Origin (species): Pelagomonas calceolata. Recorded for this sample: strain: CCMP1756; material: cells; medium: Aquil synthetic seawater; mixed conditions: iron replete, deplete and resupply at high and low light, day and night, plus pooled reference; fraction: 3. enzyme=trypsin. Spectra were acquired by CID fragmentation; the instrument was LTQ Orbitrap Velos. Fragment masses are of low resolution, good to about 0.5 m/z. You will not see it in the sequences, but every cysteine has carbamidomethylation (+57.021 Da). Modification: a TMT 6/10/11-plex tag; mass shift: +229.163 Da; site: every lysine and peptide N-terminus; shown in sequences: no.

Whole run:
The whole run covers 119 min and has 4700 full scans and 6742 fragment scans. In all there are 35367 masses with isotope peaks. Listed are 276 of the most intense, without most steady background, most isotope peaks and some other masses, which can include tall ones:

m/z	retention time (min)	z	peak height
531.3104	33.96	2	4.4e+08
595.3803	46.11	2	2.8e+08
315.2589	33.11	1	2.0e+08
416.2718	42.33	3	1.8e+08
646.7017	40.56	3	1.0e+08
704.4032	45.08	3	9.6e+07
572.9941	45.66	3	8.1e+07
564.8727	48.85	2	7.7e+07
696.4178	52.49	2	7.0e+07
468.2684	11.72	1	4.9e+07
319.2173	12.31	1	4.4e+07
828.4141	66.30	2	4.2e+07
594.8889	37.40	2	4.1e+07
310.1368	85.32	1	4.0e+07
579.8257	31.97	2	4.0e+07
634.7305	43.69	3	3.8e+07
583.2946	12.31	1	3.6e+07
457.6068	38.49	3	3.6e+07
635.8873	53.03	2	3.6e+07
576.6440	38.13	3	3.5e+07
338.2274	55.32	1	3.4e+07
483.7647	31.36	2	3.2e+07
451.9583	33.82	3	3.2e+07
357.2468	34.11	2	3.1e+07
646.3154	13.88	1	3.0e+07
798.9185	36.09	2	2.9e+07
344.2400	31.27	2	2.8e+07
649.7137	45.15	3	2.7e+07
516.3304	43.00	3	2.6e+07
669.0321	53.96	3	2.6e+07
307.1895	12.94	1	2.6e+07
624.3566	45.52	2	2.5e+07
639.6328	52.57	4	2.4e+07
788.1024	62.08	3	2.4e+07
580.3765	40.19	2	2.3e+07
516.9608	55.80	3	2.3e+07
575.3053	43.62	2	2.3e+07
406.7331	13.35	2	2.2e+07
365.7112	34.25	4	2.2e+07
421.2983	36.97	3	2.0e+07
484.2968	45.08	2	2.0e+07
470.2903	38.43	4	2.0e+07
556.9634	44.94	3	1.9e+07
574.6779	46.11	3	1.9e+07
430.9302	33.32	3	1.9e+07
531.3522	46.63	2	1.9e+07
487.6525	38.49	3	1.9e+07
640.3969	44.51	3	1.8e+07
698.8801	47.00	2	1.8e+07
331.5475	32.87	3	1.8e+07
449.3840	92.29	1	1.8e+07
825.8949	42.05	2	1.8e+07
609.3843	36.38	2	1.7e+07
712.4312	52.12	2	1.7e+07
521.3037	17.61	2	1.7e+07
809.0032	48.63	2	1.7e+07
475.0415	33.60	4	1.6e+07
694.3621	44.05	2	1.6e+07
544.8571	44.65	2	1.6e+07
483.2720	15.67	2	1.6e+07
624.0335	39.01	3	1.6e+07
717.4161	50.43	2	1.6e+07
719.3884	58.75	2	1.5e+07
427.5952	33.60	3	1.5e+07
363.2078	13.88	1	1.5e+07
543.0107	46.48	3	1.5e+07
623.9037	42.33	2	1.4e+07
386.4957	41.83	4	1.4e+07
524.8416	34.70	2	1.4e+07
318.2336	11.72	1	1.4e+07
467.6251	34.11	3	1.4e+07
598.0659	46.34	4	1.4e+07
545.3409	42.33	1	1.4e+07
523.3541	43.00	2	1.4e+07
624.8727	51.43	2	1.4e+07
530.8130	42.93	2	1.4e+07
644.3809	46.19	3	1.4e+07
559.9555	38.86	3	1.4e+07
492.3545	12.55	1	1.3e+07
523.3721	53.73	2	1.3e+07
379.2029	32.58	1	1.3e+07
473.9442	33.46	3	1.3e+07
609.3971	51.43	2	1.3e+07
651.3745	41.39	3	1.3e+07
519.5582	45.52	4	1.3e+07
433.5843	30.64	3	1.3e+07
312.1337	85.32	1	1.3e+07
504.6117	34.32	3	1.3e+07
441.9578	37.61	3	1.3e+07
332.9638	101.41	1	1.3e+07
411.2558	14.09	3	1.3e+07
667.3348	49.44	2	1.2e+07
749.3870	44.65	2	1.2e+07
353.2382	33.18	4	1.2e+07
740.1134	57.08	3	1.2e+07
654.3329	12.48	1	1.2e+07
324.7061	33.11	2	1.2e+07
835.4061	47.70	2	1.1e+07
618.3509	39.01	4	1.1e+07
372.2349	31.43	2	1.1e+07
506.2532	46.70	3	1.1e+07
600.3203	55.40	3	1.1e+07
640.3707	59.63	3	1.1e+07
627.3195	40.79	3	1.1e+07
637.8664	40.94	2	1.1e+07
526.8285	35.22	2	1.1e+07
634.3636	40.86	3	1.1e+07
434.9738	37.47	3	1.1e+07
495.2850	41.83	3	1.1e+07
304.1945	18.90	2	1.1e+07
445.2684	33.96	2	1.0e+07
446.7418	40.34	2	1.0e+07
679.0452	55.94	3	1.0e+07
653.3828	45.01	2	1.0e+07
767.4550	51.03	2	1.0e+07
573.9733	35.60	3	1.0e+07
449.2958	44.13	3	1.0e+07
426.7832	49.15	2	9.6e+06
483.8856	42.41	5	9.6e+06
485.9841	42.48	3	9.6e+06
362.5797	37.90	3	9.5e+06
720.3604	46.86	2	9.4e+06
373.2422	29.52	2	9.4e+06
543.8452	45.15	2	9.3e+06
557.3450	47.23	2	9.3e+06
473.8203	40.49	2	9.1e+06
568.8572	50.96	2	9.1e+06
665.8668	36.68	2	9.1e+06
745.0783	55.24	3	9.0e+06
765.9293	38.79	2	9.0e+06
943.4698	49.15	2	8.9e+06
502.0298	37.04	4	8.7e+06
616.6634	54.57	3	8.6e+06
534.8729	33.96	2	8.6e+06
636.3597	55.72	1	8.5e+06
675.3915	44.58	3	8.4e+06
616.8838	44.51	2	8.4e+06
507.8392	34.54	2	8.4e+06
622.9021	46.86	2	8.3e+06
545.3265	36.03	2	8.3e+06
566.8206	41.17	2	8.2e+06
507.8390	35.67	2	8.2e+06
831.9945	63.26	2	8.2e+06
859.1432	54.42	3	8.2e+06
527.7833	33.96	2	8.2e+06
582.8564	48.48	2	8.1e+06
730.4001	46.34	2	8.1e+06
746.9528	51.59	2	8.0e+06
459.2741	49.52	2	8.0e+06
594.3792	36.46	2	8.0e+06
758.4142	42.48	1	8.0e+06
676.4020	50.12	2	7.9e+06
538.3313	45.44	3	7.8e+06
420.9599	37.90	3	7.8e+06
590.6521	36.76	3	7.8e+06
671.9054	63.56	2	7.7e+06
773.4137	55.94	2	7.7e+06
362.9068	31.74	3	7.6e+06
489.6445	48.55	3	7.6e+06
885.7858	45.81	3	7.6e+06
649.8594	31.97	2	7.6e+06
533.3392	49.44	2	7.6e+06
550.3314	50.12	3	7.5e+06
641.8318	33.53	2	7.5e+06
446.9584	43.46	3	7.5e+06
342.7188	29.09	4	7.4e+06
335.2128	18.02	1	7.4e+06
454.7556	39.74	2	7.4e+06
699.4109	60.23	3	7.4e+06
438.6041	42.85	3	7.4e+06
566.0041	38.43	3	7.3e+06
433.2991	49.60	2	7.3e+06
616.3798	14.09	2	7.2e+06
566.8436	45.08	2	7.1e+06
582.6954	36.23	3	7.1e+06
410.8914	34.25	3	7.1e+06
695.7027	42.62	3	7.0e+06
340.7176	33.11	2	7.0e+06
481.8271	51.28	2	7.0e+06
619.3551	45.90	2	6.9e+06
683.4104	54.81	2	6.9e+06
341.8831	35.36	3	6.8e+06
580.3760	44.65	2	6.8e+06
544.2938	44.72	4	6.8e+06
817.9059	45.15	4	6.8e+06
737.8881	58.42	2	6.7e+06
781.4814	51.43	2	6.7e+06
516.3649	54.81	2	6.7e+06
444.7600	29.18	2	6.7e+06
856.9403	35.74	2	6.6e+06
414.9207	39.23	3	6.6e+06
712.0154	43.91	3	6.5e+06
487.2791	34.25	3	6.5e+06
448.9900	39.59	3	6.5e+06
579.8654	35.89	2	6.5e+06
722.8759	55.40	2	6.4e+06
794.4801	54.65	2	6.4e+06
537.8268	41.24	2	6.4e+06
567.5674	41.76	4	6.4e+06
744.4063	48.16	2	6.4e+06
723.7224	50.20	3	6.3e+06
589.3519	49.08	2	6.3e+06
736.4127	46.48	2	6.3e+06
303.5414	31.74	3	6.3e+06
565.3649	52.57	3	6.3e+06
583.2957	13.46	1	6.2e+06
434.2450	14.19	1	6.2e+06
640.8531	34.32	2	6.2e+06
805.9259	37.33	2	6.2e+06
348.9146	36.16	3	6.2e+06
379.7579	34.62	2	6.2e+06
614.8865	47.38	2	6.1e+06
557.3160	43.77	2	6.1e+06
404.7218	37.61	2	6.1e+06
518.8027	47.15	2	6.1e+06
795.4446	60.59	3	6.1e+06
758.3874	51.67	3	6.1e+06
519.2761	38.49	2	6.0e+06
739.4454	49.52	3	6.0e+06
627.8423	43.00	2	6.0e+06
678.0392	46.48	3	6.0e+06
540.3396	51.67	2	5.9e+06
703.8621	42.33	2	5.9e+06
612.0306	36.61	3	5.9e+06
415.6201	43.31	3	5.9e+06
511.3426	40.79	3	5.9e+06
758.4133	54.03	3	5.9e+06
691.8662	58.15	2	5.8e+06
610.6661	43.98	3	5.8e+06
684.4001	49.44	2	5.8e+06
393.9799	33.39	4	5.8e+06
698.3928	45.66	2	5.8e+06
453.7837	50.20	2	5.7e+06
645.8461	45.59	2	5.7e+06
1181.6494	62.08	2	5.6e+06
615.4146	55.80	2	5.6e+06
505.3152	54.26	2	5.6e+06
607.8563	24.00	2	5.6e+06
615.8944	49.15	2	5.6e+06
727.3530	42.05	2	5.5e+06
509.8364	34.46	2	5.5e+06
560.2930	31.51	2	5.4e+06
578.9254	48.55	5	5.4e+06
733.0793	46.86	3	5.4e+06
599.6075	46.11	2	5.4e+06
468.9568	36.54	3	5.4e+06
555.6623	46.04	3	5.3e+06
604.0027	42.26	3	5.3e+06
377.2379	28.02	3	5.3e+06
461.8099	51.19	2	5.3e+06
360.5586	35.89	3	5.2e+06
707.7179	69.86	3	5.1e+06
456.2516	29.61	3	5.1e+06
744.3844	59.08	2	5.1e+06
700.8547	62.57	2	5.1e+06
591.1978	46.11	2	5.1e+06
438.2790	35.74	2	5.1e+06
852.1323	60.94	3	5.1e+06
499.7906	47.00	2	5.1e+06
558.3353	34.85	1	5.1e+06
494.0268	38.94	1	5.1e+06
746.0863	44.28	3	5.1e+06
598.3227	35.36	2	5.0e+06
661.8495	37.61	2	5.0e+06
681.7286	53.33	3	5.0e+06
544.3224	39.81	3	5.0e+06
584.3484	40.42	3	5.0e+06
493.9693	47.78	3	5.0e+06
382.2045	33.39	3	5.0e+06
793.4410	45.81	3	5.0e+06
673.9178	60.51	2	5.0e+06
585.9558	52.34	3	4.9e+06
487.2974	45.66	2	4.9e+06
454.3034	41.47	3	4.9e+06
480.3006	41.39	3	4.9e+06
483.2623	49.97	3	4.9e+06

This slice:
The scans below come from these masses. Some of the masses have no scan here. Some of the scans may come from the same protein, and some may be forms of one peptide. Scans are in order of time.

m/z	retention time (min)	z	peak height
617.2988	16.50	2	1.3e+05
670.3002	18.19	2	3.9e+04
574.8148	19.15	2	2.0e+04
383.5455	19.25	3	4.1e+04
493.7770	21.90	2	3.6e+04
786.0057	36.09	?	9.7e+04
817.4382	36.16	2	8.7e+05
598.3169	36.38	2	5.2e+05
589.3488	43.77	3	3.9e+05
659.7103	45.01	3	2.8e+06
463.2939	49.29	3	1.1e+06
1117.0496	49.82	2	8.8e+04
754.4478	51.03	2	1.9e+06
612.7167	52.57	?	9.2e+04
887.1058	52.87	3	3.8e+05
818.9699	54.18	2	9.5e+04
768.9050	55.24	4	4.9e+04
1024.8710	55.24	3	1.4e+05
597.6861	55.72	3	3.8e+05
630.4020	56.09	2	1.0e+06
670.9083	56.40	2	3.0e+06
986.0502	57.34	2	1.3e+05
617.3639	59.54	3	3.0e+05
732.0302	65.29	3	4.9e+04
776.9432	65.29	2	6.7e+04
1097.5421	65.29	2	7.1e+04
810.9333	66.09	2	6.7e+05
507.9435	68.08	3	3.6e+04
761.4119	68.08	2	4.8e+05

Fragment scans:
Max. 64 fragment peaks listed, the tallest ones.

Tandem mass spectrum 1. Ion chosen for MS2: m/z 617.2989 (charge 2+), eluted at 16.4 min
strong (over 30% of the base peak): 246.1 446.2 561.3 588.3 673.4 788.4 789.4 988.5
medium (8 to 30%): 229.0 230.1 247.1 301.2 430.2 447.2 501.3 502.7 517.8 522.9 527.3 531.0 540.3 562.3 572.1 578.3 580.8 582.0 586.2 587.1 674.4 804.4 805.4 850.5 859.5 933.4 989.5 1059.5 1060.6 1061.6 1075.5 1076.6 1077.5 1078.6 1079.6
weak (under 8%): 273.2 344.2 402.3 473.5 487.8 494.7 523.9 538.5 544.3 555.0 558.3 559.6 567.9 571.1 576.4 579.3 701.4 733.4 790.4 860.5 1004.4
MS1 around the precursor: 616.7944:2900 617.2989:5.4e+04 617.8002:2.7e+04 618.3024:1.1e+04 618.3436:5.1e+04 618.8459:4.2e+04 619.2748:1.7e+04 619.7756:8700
Possible peptides:
  AEAGDDAEAR: 99%
Fragment annotation: 246.1 -> y2; 273.2 -> a1; 301.2 -> b1; 402.3 -> a2; 430.2 -> b2; 446.2 -> y4; 447.2 -> y4 M+1; 473.5 -> a3; 501.3 -> b3; 540.3 -> b4-H2O; 544.3 -> y5-NH3; 558.3 -> b4; 561.3 -> y5; 562.3 -> y5 M+1; 673.4 -> b5; 674.4 -> b5 M+1; 733.4 -> y7; 788.4 -> b6; 789.4 -> b6 M+1; 804.4 -> y8; 805.4 -> y8 M+1; 859.5 -> b7; 860.5 -> b7 M+1; 933.4 -> y9; 988.5 -> b8; 989.5 -> b8 M+1; 1059.5 -> b9; 1060.6 -> b9 M+1

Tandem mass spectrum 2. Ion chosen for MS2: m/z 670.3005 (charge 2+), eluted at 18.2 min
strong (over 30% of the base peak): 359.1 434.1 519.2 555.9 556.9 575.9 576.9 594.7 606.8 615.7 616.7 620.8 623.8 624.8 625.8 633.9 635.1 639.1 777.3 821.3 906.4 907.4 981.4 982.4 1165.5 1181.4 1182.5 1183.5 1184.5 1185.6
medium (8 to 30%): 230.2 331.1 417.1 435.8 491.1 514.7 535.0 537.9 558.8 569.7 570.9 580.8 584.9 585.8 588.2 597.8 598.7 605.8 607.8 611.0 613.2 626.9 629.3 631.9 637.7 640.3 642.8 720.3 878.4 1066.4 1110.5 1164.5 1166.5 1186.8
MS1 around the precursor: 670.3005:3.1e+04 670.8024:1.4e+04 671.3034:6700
Possible peptides:
  ECGSGGECVR: 95%
Fragment annotation: 359.1 -> b1; 417.1 -> y3-NH3; 434.1 -> y3; 491.1 -> y9(2+) or a2; 519.2 -> b2; 720.3 -> b5; 777.3 -> b6; 821.3 -> y8; 878.4 -> a7; 906.4 -> b7; 907.4 -> b7 M+1; 981.4 -> y9; 982.4 -> y9 M+1; 1066.4 -> b8; 1165.5 -> b9; 1166.5 -> b9 M+1

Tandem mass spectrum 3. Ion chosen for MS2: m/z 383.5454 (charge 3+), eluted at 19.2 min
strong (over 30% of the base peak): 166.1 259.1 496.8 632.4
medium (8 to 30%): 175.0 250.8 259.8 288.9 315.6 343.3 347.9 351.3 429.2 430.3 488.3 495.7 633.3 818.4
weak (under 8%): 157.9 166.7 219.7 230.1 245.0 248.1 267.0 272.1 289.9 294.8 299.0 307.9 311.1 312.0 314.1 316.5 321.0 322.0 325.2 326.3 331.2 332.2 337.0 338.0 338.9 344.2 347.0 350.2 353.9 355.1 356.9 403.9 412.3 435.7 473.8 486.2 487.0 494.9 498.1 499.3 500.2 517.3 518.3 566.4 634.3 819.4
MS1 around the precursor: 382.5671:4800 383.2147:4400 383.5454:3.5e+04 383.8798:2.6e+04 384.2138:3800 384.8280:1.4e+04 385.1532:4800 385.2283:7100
Possible peptides:
  LSSDADRR: 99%
Fragment annotation: 166.1 -> y2(2+); 175.0 -> y1; 259.1 -> y4(2+); 331.2 -> y2; 343.3 -> b1; 351.3 -> y6-H2O(2+); 412.3 -> b2-H2O; 429.2 -> y3-NH3; 632.4 -> y5 or b4; 818.4 -> b6; 819.4 -> b6 M+1

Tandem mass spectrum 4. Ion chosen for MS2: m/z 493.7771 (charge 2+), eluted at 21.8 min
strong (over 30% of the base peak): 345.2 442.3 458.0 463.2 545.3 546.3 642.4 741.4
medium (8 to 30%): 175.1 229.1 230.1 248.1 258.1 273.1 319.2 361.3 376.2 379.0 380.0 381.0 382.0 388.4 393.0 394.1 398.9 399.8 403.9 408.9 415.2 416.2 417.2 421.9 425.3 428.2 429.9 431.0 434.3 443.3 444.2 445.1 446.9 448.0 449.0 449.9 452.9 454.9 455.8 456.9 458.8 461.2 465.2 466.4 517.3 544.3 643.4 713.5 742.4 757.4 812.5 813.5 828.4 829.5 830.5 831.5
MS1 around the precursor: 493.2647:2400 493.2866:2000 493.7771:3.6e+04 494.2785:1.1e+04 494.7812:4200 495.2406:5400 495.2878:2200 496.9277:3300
Possible peptides:
  DAEPVAR: 75%
  other: 25%
Fragment annotation: 175.1 -> y1; 229.1 -> y2-NH3; 345.2 -> b1 or y3; 416.2 -> b2; 417.2 -> b2 M+1; 425.3 -> y4-NH3; 442.3 -> y4; 443.3 -> y4 M+1; 517.3 -> a3; 545.3 -> b3; 546.3 -> b3 M+1; 642.4 -> y6; 643.4 -> y6 M+1; 741.4 -> b5; 742.4 -> b5 M+1; 812.5 -> b6; 813.5 -> b6 M+1

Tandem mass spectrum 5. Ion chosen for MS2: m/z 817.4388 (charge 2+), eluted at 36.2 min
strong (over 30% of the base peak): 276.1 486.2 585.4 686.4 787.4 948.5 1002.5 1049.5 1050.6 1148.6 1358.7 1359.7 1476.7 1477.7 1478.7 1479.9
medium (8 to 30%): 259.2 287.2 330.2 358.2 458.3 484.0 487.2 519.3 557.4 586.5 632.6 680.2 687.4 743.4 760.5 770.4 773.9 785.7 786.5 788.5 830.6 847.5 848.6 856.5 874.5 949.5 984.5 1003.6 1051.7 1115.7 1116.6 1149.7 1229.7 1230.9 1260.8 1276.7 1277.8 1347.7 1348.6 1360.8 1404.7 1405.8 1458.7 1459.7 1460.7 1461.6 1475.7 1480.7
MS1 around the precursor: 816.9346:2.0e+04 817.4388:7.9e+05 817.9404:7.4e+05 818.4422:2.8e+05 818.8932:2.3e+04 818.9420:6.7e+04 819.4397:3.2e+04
Possible peptides:
  GAQVTTSQLNETR: 99%
Fragment annotation: 259.2 -> a1; 276.1 -> y2; 287.2 -> b1; 330.2 -> a2; 358.2 -> b2; 458.3 -> a3; 486.2 -> b3; 487.2 -> b3 M+1; 519.3 -> y4; 557.4 -> a4; 585.4 -> b4; 586.5 -> b4 M+1; 686.4 -> b5; 687.4 -> b5 M+1; 760.5 -> y6; 770.4 -> b6-NH3; 787.4 -> b6; 788.5 -> b6 M+1; 847.5 -> y7; 848.6 -> y7 M+1; 856.5 -> b7-H2O; 874.5 -> b7; 948.5 -> y8; 949.5 -> y8 M+1; 984.5 -> b8-H2O; 1002.5 -> b8; 1003.6 -> b8 M+1; 1049.5 -> y9; 1050.6 -> y9 M+1; 1115.7 -> b9; 1116.6 -> b9 M+1; 1148.6 -> y10; 1149.7 -> y10 M+1; 1229.7 -> b10; 1276.7 -> y11; 1277.8 -> y11 M+1; 1347.7 -> y12; 1348.6 -> y12 M+1; 1358.7 -> b11; 1359.7 -> b11 M+1

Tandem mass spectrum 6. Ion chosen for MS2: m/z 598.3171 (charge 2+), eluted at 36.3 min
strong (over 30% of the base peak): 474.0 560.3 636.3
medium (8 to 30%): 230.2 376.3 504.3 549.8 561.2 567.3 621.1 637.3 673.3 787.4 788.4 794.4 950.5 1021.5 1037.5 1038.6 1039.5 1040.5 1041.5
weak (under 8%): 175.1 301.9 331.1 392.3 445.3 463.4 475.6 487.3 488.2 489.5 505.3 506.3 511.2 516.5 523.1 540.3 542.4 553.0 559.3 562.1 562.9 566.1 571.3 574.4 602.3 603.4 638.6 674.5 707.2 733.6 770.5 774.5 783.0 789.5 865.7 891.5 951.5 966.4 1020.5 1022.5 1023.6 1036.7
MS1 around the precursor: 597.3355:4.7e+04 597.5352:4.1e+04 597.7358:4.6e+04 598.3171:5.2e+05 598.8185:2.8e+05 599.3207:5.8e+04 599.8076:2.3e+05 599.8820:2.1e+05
Possible peptides:
  TNDLNYAR: 99%
Fragment annotation: 175.1 -> y1; 331.1 -> b1; 376.3 -> y6(2+); 445.3 -> b2; 560.3 -> b3; 561.2 -> b3 M+1; 636.3 -> y5; 637.3 -> y5 M+1; 673.3 -> b4; 674.5 -> b4 M+1; 787.4 -> b5; 788.4 -> b5 M+1; 950.5 -> b6; 951.5 -> b6 M+1; 1021.5 -> b7; 1022.5 -> b7 M+1

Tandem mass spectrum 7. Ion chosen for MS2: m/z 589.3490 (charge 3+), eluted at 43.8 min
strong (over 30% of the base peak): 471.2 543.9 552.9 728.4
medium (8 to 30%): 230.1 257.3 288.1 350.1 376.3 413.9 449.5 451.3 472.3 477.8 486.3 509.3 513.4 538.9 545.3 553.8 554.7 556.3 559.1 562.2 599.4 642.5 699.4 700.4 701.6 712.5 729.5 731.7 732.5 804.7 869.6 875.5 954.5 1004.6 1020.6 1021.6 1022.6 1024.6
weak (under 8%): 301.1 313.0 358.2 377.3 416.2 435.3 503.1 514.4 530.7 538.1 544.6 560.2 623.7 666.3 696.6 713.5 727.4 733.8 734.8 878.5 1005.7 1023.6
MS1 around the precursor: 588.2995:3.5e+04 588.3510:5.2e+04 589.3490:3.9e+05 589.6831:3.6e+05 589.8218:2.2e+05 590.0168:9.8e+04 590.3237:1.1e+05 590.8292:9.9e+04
Possible peptides:
  VAAIQNAGLGEHK: 99%
Fragment annotation: 257.3 -> y2(2+); 301.1 -> a1; 358.2 -> y1-H2O; 376.3 -> y1; 377.3 -> y1 M+1; 413.9 -> b6(2+); 435.3 -> y6(2+); 449.5 -> b7(2+); 471.2 -> b3 or y7(2+); 477.8 -> b8(2+); 513.4 -> y2; 514.4 -> y2 M+1; 642.5 -> y3; 699.4 -> y4; 712.5 -> b5; 713.5 -> b5 M+1; 869.6 -> y6; 954.5 -> b8

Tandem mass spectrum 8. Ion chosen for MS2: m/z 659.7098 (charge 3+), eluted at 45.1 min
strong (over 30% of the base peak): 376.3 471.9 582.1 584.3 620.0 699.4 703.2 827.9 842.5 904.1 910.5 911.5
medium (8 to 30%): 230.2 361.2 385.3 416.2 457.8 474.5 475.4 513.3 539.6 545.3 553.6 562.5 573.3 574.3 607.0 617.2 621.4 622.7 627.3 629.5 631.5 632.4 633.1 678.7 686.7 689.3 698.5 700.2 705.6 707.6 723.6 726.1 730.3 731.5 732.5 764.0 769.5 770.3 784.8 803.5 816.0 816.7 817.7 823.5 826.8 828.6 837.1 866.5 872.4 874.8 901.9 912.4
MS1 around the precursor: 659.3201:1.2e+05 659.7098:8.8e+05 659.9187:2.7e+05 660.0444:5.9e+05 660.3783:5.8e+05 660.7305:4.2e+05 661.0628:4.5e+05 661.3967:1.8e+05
Possible peptides:
  NLKQYGELPETAR: 98%
Fragment annotation: 471.9 -> b4(2+); 553.6 -> b5(2+); 573.3 -> y5; 582.1 -> b6(2+) or y10(2+); 703.2 -> b8(2+); 816.0 -> b10(2+); 866.5 -> b11(2+); 872.4 -> y8

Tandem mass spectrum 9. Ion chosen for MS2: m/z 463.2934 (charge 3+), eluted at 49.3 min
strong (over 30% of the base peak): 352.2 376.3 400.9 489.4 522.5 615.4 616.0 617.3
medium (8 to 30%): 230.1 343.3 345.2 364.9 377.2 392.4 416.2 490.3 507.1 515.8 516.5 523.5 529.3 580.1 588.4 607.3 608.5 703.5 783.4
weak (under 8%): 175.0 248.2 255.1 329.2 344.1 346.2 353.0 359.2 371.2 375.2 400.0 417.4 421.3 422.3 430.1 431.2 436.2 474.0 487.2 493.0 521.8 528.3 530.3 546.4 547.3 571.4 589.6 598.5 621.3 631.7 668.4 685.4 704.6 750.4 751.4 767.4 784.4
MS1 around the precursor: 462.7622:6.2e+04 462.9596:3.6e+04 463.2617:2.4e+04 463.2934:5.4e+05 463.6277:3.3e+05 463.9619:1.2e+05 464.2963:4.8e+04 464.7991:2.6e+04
Possible peptides:
  DALRDVLK: 99%
Fragment annotation: 343.3 -> b4(2+) or y4-H2O(2+); 345.2 -> b1; 352.2 -> y4(2+); 359.2 -> y1-NH3; 376.3 -> y1; 377.2 -> y1 M+1; 400.9 -> b5(2+); 416.2 -> b2; 417.4 -> b2 M+1; 489.4 -> y2; 490.3 -> y2 M+1; 507.1 -> b7(2+); 522.5 -> y7(2+); 529.3 -> b3; 530.3 -> b3 M+1; 571.4 -> y3-NH3; 588.4 -> y3; 589.6 -> y3 M+1; 685.4 -> b4; 703.5 -> y4; 704.6 -> y4 M+1; 783.4 -> b5-NH3; 784.4 -> b5-NH3 M+1

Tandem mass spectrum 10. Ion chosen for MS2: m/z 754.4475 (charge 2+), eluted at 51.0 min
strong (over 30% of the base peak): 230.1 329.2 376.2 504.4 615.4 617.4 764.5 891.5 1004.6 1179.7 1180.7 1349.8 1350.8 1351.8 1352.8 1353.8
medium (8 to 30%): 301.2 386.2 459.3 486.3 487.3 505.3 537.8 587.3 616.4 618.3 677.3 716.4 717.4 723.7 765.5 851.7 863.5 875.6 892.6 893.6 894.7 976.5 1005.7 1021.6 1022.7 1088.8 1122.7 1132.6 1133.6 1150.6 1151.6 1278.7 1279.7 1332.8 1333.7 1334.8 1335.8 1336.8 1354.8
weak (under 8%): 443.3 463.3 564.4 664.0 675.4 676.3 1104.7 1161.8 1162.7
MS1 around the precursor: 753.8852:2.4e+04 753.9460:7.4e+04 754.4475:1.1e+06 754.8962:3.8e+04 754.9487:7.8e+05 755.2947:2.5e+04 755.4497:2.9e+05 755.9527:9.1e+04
Possible peptides:
  VGTQEFLQK: 99%
Fragment annotation: 301.2 -> a1; 329.2 -> b1; 376.2 -> y1; 386.2 -> b2; 459.3 -> a3; 486.3 -> y2-H2O; 487.3 -> b3; 504.4 -> y2; 505.3 -> y2 M+1; 615.4 -> b4; 616.4 -> b4 M+1; 617.4 -> y3; 618.3 -> y3 M+1; 716.4 -> a5; 764.5 -> y4; 765.5 -> y4 M+1; 863.5 -> a6; 875.6 -> y5-H2O; 891.5 -> b6; 892.6 -> b6 M+1; 893.6 -> y5; 894.7 -> y5 M+1; 1004.6 -> b7; 1005.7 -> b7 M+1; 1021.6 -> y6; 1022.7 -> y6 M+1; 1122.7 -> y7; 1132.6 -> b8; 1133.6 -> b8 M+1; 1161.8 -> y8-H2O; 1162.7 -> y8-NH3; 1179.7 -> y8; 1180.7 -> y8 M+1

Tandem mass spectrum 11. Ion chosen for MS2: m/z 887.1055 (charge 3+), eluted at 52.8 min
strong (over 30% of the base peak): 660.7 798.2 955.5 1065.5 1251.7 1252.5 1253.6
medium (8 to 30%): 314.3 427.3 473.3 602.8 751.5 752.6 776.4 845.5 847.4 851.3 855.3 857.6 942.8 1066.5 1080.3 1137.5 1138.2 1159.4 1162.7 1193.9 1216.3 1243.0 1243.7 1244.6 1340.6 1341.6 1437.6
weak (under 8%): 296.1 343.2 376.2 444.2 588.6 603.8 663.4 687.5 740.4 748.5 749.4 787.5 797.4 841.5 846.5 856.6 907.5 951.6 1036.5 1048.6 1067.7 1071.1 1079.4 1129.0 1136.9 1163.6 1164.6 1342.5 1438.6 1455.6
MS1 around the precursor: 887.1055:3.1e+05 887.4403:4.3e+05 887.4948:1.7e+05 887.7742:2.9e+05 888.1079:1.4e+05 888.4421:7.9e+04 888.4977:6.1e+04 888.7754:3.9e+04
Possible peptides:
  LCCLAKDCDNAEYSNLVR: 99%
Fragment annotation: 343.2 -> b1; 376.2 -> y6(2+); 602.8 -> b6(2+); 660.7 -> b7(2+); 663.4 -> b3; 740.4 -> b8(2+); 748.5 -> a4; 751.5 -> y6; 752.6 -> y6 M+1; 776.4 -> b4; 798.2 -> b9(2+); 847.4 -> b5; 855.3 -> b10(2+); 942.8 -> y14(2+); 951.6 -> y8; 1036.5 -> b13(2+); 1048.6 -> y9-NH3; 1065.5 -> y9; 1066.5 -> y9 M+1; 1080.3 -> b14(2+); 1136.9 -> b15(2+); 1159.4 -> y17(2+); 1193.9 -> b16(2+); 1243.0 -> b17(2+); 1340.6 -> y11; 1341.6 -> y11 M+1; 1437.6 -> y12-H2O; 1455.6 -> y12

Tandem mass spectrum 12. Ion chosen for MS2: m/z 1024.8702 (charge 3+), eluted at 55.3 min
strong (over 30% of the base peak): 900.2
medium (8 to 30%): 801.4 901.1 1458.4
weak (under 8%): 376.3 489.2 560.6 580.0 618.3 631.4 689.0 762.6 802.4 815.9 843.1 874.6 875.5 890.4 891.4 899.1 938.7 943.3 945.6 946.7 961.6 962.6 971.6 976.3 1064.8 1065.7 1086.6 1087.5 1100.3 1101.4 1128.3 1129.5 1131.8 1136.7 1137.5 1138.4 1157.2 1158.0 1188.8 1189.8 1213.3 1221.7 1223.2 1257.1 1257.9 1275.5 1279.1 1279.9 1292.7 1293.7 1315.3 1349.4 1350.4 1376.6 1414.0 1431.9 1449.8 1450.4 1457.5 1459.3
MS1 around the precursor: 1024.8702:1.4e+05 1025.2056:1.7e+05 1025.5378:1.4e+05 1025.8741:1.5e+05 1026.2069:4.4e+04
Possible peptides:
  NTAGLDKAFFCNSGGEANEAAIK: 99%
Fragment annotation: 376.3 -> y1; 489.2 -> y2; 560.6 -> y3; 580.0 -> b7(2+); 631.4 -> y4; 689.0 -> b9(2+); 762.6 -> b10(2+); 801.4 -> b6; 802.4 -> b6 M+1; 874.6 -> y6; 875.5 -> y6 M+1; 945.6 -> y7; 946.7 -> y7 M+1; 971.6 -> b14(2+); 1064.8 -> b16(2+); 1100.3 -> b17(2+); 1131.8 -> y9; 1136.7 -> y17(2+); 1157.2 -> b18(2+); 1188.8 -> y10; 1189.8 -> y10 M+1; 1221.7 -> b19(2+); 1257.1 -> b20(2+); 1292.7 -> b21(2+); 1349.4 -> b22(2+)

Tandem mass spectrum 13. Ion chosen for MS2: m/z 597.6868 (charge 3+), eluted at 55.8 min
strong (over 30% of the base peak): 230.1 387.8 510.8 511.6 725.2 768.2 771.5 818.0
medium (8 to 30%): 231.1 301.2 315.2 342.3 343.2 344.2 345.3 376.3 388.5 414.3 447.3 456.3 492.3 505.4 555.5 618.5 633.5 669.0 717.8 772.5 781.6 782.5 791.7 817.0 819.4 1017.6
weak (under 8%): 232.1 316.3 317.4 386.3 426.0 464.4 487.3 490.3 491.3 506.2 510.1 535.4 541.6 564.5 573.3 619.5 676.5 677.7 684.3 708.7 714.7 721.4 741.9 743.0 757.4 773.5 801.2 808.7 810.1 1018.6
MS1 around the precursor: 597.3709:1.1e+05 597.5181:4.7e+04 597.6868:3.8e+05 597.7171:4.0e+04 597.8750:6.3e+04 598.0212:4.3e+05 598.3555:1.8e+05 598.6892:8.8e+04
Possible peptides:
  ILVTDMDRIEK: 99%
Fragment annotation: 315.2 -> a1; 343.2 -> b1; 376.3 -> y1; 386.3 -> b5(2+); 387.8 -> y4(2+); 456.3 -> b2; 487.3 -> y2-H2O; 505.4 -> y2; 506.2 -> y2 M+1; 510.8 -> y6(2+); 555.5 -> b3; 618.5 -> y3; 619.5 -> y3 M+1; 708.7 -> b10(2+); 725.2 -> y10(2+); 771.5 -> b5; 772.5 -> b5 M+1; 1017.6 -> b7; 1018.6 -> b7 M+1

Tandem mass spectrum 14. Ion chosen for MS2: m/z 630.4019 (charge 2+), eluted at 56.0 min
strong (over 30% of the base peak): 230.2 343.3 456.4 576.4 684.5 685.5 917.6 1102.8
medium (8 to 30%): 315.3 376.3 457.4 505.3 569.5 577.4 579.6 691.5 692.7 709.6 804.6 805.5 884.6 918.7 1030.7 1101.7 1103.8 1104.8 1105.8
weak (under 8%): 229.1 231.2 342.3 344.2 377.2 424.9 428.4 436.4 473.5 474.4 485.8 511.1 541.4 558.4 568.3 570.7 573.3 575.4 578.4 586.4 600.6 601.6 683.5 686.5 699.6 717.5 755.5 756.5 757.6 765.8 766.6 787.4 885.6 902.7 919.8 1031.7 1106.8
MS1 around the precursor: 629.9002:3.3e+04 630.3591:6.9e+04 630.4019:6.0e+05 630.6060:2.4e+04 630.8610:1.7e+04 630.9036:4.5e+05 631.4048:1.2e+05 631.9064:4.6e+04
Possible peptides:
  LLLDAEK: 99%
Fragment annotation: 315.3 -> a1; 343.3 -> b1; 376.3 -> y1; 377.2 -> y1 M+1; 428.4 -> a2; 456.4 -> b2; 457.4 -> b2 M+1; 505.3 -> y2; 558.4 -> y3-H2O; 569.5 -> b3; 570.7 -> b3 M+1; 576.4 -> y3; 577.4 -> y3 M+1; 684.5 -> b4; 685.5 -> b4 M+1; 691.5 -> y4; 692.7 -> y4 M+1; 755.5 -> b5; 756.5 -> b5 M+1; 787.4 -> y5-NH3; 804.6 -> y5; 805.5 -> y5 M+1; 884.6 -> b6; 885.6 -> b6 M+1; 917.6 -> y6; 918.7 -> y6 M+1

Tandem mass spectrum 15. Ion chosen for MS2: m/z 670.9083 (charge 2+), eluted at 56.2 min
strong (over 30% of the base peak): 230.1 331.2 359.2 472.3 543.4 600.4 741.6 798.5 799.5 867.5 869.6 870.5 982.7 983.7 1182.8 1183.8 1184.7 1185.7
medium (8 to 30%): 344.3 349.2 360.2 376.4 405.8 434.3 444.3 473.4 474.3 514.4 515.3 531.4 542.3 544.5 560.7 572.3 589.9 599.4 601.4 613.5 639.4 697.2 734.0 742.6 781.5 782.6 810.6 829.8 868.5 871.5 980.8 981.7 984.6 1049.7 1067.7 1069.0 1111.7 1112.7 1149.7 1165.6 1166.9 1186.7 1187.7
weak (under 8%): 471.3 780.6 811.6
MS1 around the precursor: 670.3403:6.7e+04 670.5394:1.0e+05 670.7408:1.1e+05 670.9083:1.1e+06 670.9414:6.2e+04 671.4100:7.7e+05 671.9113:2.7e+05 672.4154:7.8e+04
Possible peptides:
  EIAGPLGLSVR: 99%
Fragment annotation: 331.2 -> a1; 344.3 -> y3-NH3; 359.2 -> b1; 360.2 -> b1 M+1; 444.3 -> a2; 472.3 -> b2; 473.4 -> b2 M+1; 474.3 -> y4; 514.4 -> y5-NH3; 531.4 -> y5; 543.4 -> b3; 544.5 -> b3 M+1; 600.4 -> b4; 601.4 -> b4 M+1; 741.6 -> y7; 742.6 -> y7 M+1; 780.6 -> y8-H2O; 781.5 -> y8-NH3; 782.6 -> a6; 798.5 -> y8; 799.5 -> y8 M+1; 810.6 -> b6; 811.6 -> b6 M+1; 867.5 -> b7; 868.5 -> b7 M+1; 869.6 -> y9; 870.5 -> y9 M+1; 980.8 -> b8; 981.7 -> b8 M+1; 982.7 -> y10; 983.7 -> y10 M+1; 1049.7 -> b9-H2O; 1067.7 -> b9

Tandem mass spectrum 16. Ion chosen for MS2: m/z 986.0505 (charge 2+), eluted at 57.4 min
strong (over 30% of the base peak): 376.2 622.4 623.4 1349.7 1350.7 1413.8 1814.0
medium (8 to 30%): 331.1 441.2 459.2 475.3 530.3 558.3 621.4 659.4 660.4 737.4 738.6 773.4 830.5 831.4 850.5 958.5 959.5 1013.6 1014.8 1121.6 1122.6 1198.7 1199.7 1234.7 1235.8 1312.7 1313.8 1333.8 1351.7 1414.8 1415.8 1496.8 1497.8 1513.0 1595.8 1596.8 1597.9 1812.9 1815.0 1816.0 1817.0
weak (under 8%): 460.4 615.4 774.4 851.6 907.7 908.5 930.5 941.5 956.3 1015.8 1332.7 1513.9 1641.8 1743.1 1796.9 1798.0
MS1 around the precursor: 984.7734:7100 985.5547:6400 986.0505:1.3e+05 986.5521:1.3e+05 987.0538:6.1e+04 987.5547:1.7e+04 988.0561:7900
Possible peptides:
  TQVTNGQYLDFVK: 99%
Fragment annotation: 331.1 -> b1; 376.2 -> y1; 441.2 -> b2-H2O; 459.2 -> b2; 460.4 -> b2 M+1; 475.3 -> y2; 530.3 -> a3; 558.3 -> b3; 622.4 -> y3; 623.4 -> y3 M+1; 659.4 -> b4; 737.4 -> y4; 738.6 -> y4 M+1; 773.4 -> b5; 774.4 -> b5 M+1; 830.5 -> b6; 850.5 -> y5; 851.6 -> y5 M+1; 930.5 -> a7; 941.5 -> b7-NH3; 958.5 -> b7; 959.5 -> b7 M+1; 1013.6 -> y6; 1014.8 -> y6 M+1; 1121.6 -> b8; 1122.6 -> b8 M+1; 1198.7 -> y8; 1199.7 -> y8 M+1; 1234.7 -> b9; 1235.8 -> b9 M+1; 1312.7 -> y9; 1313.8 -> y9 M+1; 1332.7 -> b10-NH3; 1349.7 -> b10; 1350.7 -> b10 M+1; 1413.8 -> y10; 1414.8 -> y10 M+1; 1496.8 -> b11; 1497.8 -> b11 M+1; 1513.0 -> y11; 1513.9 -> y11 M+1; 1595.8 -> b12; 1596.8 -> b12 M+1

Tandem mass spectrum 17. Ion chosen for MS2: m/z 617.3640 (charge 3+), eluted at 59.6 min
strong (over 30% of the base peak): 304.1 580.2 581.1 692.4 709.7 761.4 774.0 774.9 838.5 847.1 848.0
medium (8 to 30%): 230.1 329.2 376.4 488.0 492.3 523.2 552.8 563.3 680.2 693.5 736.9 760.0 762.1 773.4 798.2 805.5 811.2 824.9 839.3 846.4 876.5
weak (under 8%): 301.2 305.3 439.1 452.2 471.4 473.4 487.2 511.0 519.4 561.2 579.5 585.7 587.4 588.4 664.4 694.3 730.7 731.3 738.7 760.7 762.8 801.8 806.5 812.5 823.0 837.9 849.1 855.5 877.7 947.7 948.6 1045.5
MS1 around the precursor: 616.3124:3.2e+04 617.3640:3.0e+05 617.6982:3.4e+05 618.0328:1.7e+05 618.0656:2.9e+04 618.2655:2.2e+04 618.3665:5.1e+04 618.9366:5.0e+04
Possible peptides:
  VYAEIAALKEER: 99%
Fragment annotation: 301.2 -> a1; 304.1 -> y2; 329.2 -> b1; 488.0 -> y6(2+); 492.3 -> b2; 523.2 -> y7(2+); 563.3 -> b3; 580.2 -> y8(2+); 664.4 -> a4; 680.2 -> y10(2+); 692.4 -> b4; 693.5 -> b4 M+1; 709.7 -> b9(2+); 761.4 -> y11(2+); 773.4 -> y4-NH3; 774.0 -> b10(2+); 805.5 -> b5; 806.5 -> b5 M+1; 838.5 -> b11(2+); 876.5 -> b6; 877.7 -> b6 M+1; 1045.5 -> y7

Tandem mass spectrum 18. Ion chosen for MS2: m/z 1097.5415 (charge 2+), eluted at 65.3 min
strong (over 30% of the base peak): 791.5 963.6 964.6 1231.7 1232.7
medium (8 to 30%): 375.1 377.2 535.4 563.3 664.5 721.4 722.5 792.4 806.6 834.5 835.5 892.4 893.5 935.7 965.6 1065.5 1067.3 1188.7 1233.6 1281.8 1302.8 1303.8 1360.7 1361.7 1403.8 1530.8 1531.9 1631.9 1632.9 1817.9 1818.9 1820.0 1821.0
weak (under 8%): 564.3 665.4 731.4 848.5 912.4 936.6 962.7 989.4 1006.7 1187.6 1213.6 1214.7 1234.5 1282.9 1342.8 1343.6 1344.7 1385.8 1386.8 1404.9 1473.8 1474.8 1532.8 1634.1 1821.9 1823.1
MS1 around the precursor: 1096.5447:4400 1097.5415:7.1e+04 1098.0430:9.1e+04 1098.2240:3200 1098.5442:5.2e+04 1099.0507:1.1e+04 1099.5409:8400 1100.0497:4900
Possible peptides:
  FWTGLEPQNTPGFDAER: 99%
Fragment annotation: 375.1 -> y3; 377.2 -> b1; 535.4 -> a2; 563.3 -> b2; 564.3 -> b2 M+1; 664.5 -> b3; 665.4 -> b3 M+1; 721.4 -> b4; 722.5 -> b4 M+1; 791.5 -> y7; 792.4 -> y7 M+1; 806.6 -> a5; 834.5 -> b5; 835.5 -> b5 M+1; 892.4 -> y8; 893.5 -> y8 M+1; 935.7 -> a6; 963.6 -> b6; 964.6 -> b6 M+1; 989.4 -> y9-NH3; 1006.7 -> y9; 1188.7 -> b8; 1213.6 -> y11-H2O; 1214.7 -> y11-NH3; 1231.7 -> y11; 1232.7 -> y11 M+1; 1302.8 -> b9; 1342.8 -> y12-H2O; 1360.7 -> y12; 1361.7 -> y12 M+1; 1385.8 -> b10-H2O; 1386.8 -> b10-NH3; 1403.8 -> b10; 1404.9 -> b10 M+1; 1473.8 -> y13; 1474.8 -> y13 M+1; 1530.8 -> y14; 1531.9 -> y14 M+1; 1631.9 -> y15; 1632.9 -> y15 M+1; 1817.9 -> y16; 1818.9 -> y16 M+1; 1820.0 -> b14; 1821.0 -> b14 M+1

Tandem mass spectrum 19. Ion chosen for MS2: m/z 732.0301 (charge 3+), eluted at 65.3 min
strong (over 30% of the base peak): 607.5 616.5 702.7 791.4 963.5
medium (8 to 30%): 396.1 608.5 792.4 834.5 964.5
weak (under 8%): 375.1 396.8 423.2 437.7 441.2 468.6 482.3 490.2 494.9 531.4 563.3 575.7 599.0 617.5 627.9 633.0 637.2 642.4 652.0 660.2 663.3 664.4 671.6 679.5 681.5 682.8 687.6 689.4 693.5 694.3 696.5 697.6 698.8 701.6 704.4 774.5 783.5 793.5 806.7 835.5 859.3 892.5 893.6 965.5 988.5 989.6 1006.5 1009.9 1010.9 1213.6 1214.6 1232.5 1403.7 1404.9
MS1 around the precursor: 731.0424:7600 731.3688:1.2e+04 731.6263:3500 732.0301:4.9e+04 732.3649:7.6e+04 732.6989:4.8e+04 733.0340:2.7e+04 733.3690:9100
Same neutral mass as scan 18, at another charge and at about the same time. The peaks in common include that scan's b2, b5, b6, b10, y3, y7, y8 and y9.
Possible peptides:
  FWTGLEPQNTPGFDAER: 99%
Fragment annotation: 375.1 -> y3; 396.1 -> y7(2+); 490.2 -> y4; 563.3 -> b2; 616.5 -> y11(2+); 652.0 -> b9(2+); 694.3 -> y6; 702.7 -> b10(2+); 791.4 -> y7; 792.4 -> y7 M+1; 834.5 -> b5; 835.5 -> b5 M+1; 892.5 -> y8; 893.6 -> y8 M+1; 963.5 -> b6; 964.5 -> b6 M+1; 988.5 -> y9-H2O; 1006.5 -> y9; 1213.6 -> y11-H2O; 1403.7 -> b10; 1404.9 -> b10 M+1

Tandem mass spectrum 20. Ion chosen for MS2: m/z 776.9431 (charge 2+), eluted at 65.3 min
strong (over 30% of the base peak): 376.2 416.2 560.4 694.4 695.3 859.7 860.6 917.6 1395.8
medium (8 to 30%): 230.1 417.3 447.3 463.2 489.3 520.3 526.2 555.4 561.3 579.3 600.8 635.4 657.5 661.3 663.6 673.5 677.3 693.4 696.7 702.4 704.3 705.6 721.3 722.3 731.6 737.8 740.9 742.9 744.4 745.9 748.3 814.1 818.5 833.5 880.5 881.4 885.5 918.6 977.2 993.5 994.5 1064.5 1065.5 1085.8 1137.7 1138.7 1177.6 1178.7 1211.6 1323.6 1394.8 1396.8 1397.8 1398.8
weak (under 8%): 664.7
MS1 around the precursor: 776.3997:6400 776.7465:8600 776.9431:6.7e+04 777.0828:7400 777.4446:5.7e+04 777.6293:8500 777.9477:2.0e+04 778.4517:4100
Possible peptides:
  ADYDWLALK: 99%
Fragment annotation: 376.2 -> y1; 416.2 -> b2; 417.3 -> b2 M+1; 489.3 -> y2; 560.4 -> y3; 579.3 -> b3; 673.5 -> y4; 694.4 -> b4; 695.3 -> b4 M+1; 859.7 -> y5; 860.6 -> y5 M+1; 880.5 -> b5; 881.4 -> b5 M+1; 993.5 -> b6; 994.5 -> b6 M+1; 1064.5 -> b7; 1065.5 -> b7 M+1; 1137.7 -> y7; 1138.7 -> y7 M+1; 1177.6 -> b8; 1178.7 -> b8 M+1

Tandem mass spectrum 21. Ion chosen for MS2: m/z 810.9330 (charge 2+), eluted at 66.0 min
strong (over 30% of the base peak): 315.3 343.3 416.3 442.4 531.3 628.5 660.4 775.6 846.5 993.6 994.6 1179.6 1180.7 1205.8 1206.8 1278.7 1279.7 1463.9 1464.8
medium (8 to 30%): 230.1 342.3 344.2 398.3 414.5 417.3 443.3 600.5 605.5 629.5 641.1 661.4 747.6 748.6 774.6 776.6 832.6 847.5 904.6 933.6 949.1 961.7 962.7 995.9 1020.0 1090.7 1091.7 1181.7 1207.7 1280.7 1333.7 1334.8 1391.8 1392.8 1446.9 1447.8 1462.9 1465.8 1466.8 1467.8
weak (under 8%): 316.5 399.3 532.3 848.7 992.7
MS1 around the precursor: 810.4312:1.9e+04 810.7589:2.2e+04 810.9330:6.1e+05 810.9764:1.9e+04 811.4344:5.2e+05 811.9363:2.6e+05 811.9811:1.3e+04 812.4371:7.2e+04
Possible peptides:
  IVWFGEEDQLR: 99%
Fragment annotation: 315.3 -> a1; 343.3 -> b1; 398.3 -> y3-H2O; 414.5 -> a2; 416.3 -> y3; 417.3 -> y3 M+1; 442.4 -> b2; 443.3 -> b2 M+1; 531.3 -> y4; 532.3 -> y4 M+1; 600.5 -> a3; 628.5 -> b3; 629.5 -> b3 M+1; 660.4 -> y5; 661.4 -> y5 M+1; 747.6 -> a4; 775.6 -> b4; 776.6 -> b4 M+1; 832.6 -> b5; 846.5 -> y7; 847.5 -> y7 M+1; 933.6 -> a6; 961.7 -> b6; 993.6 -> y8; 994.6 -> y8 M+1; 1090.7 -> b7; 1091.7 -> b7 M+1; 1179.6 -> y9; 1180.7 -> y9 M+1; 1205.8 -> b8; 1206.8 -> b8 M+1; 1278.7 -> y10; 1279.7 -> y10 M+1; 1333.7 -> b9; 1334.8 -> b9 M+1; 1446.9 -> b10; 1447.8 -> b10 M+1

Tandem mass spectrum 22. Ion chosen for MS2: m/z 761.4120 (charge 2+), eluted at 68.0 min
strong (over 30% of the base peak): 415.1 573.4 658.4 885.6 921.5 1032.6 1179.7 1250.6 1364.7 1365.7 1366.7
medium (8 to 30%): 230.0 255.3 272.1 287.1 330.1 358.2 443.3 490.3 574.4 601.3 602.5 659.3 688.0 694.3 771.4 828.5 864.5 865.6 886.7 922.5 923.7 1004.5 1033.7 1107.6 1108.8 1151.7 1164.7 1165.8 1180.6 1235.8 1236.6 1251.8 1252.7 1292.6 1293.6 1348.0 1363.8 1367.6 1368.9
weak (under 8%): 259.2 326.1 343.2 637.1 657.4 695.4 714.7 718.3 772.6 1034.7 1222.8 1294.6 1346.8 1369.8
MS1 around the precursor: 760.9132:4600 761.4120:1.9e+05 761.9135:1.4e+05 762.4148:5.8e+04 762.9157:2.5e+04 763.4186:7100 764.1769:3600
Possible peptides:
  GAGWGLGGFFAPR: 99%
Fragment annotation: 259.2 -> a1; 272.1 -> y2; 287.1 -> b1; 326.1 -> y3-NH3; 330.1 -> a2; 343.2 -> y3; 358.2 -> b2; 415.1 -> b3; 490.3 -> y4; 573.4 -> a4; 601.3 -> b4; 602.5 -> b4 M+1; 637.1 -> y5; 658.4 -> b5; 659.3 -> b5 M+1; 694.3 -> y6; 695.4 -> y6 M+1; 771.4 -> b6; 772.6 -> b6 M+1; 828.5 -> b7; 864.5 -> y8; 865.6 -> y8 M+1; 885.6 -> b8; 886.7 -> b8 M+1; 921.5 -> y9; 922.5 -> y9 M+1; 1004.5 -> a9; 1032.6 -> b9; 1033.7 -> b9 M+1; 1107.6 -> y10; 1151.7 -> a10; 1164.7 -> y11; 1165.8 -> y11 M+1; 1179.7 -> b10; 1180.6 -> b10 M+1; 1222.8 -> a11; 1235.8 -> y12; 1236.6 -> y12 M+1; 1250.6 -> b11; 1251.8 -> b11 M+1; 1348.0 -> b12

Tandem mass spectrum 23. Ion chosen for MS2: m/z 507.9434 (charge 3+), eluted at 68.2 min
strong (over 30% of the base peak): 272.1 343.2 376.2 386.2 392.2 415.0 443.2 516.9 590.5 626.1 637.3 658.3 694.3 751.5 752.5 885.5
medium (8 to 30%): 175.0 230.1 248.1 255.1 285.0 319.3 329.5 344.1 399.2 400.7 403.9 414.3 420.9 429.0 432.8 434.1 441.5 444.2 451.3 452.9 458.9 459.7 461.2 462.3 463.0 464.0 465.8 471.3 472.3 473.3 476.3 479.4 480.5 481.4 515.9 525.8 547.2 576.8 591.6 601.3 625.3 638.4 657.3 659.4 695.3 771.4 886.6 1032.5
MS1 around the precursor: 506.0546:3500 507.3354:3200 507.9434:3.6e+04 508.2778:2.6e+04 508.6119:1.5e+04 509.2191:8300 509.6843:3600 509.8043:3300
Same neutral mass as scan 22, at another charge and at about the same time. The peaks in common include scan 22's b5, b6, b8, b9, y2, y3, y5 and y6.
Possible peptides:
  GAGWGLGGFFAPR: 99%
Fragment annotation: 175.0 -> y1; 255.1 -> y2-NH3; 272.1 -> y2; 319.3 -> y5(2+); 343.2 -> y3; 376.2 -> y7(2+); 386.2 -> b6(2+); 415.0 -> b7(2+); 432.8 -> y8(2+); 443.2 -> b8(2+); 461.2 -> y9(2+); 516.9 -> b9(2+); 590.5 -> b10(2+); 601.3 -> b4; 626.1 -> b11(2+); 637.3 -> y5; 638.4 -> y5 M+1; 658.3 -> b5; 659.4 -> b5 M+1; 694.3 -> y6; 695.3 -> y6 M+1; 751.5 -> y7; 752.5 -> y7 M+1; 771.4 -> b6; 885.5 -> b8; 886.6 -> b8 M+1; 1032.5 -> b9

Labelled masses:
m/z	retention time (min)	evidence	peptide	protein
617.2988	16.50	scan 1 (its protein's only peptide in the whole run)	AEAGDDAEAR	Anaphase-promoting complex subunit 7 (A0A7S4A689) (rests on one peptide)
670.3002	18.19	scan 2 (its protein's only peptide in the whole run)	ECGSGGECVR	GH16 domain-containing protein (A0A8J2SRH8) (rests on one peptide)
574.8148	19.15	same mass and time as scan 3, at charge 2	LSSDADRR	Uncharacterized protein (A0A7S4A6M5)
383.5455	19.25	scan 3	LSSDADRR	Uncharacterized protein (A0A7S4A6M5)
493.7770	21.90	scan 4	DAEPVAR (uncertain)	Uncharacterized protein (A0A7S4A6M5), if the peptide is right
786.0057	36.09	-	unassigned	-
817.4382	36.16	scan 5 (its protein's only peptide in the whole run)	GAQVTTSQLNETR	Cullin N-terminal domain-containing protein (A0A8J2WEN0) (rests on one peptide)
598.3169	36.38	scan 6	TNDLNYAR	Sulfatase-modifying factor enzyme domain-containing protein (A0A8J2S4D9)
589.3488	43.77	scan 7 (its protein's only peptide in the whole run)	VAAIQNAGLGEHK	SAP domain-containing protein (A0A8J2WI20) (rests on one peptide)
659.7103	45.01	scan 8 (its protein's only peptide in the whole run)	NLKQYGELPETAR	Eukaryotic translation initiation factor 4C (A0A8J2WG83) (rests on one peptide)
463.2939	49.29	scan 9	DALRDVLK	40S ribosomal protein S12 (A0A8J2SJQ7)
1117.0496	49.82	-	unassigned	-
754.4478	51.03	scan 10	VGTQEFLQK	acetylornithine transaminase (A0A8J2SC26)
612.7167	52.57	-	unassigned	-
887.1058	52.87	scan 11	LCCLAKDCDNAEYSNLVR	40S ribosomal protein S12 (A0A8J2SJQ7)
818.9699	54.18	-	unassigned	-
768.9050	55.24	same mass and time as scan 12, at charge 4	NTAGLDKAFFCNSGGEANEAAIK	acetylornithine transaminase (A0A8J2SC26)
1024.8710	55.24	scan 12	NTAGLDKAFFCNSGGEANEAAIK	acetylornithine transaminase (A0A8J2SC26)
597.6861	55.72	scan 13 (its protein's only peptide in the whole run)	ILVTDMDRIEK	Ubiquitin-activating enzyme E1 C-terminal domain-containing protein (A0A8J2X3C7) (rests on one peptide)
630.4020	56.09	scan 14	LLLDAEK	Arginine kinase (A0A8J2WWC0)
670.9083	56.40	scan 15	EIAGPLGLSVR	Arginine kinase (A0A8J2WWC0)
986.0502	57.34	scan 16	TQVTNGQYLDFVK	Sulfatase-modifying factor enzyme domain-containing protein (A0A8J2S4D9)
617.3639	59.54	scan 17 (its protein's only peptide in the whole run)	VYAEIAALKEER	Uncharacterized protein (A0A8J2SYW8) (rests on one peptide)
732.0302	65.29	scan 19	FWTGLEPQNTPGFDAER	Sulfatase-modifying factor enzyme domain-containing protein (A0A8J2S4D9)
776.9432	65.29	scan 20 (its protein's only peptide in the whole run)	ADYDWLALK	YHYH domain-containing protein (A0A8J2SB93) (rests on one peptide)
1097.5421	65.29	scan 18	FWTGLEPQNTPGFDAER	Sulfatase-modifying factor enzyme domain-containing protein (A0A8J2S4D9)
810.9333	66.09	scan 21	IVWFGEEDQLR	Arginine kinase (A0A8J2WWC0)
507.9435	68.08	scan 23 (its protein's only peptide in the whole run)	GAGWGLGGFFAPR	WW domain-containing protein (A0A7S4E7G2) (rests on one peptide)
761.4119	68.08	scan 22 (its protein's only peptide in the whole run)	GAGWGLGGFFAPR	WW domain-containing protein (A0A7S4E7G2) (rests on one peptide)

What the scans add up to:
- Scans 6, 16, 18 and 19: 3 peptides of Sulfatase-modifying factor enzyme domain-containing protein (PECAL_1P08690, A0A8J2S4D9). These scans cover residues 40-56, 302-314 and 660-667 of its 805 residues.
- Scans 9 and 11: 2 peptides of 40S ribosomal protein S12 (PECAL_4P03370, A0A8J2SJQ7). These scans cover residues 29-36 and 62-79 of its 149 residues.
- Scans 10 and 12: 2 peptides of acetylornithine transaminase (PECAL_2P31610, A0A8J2SC26). These scans cover residues 129-151 and 240-248 of its 439 residues.
- Scans 14, 15 and 21: 3 peptides of Arginine kinase (PECAL_2P14580, A0A8J2WWC0). These scans cover residues 231-241, 315-325 and 365-371 of its 378 residues.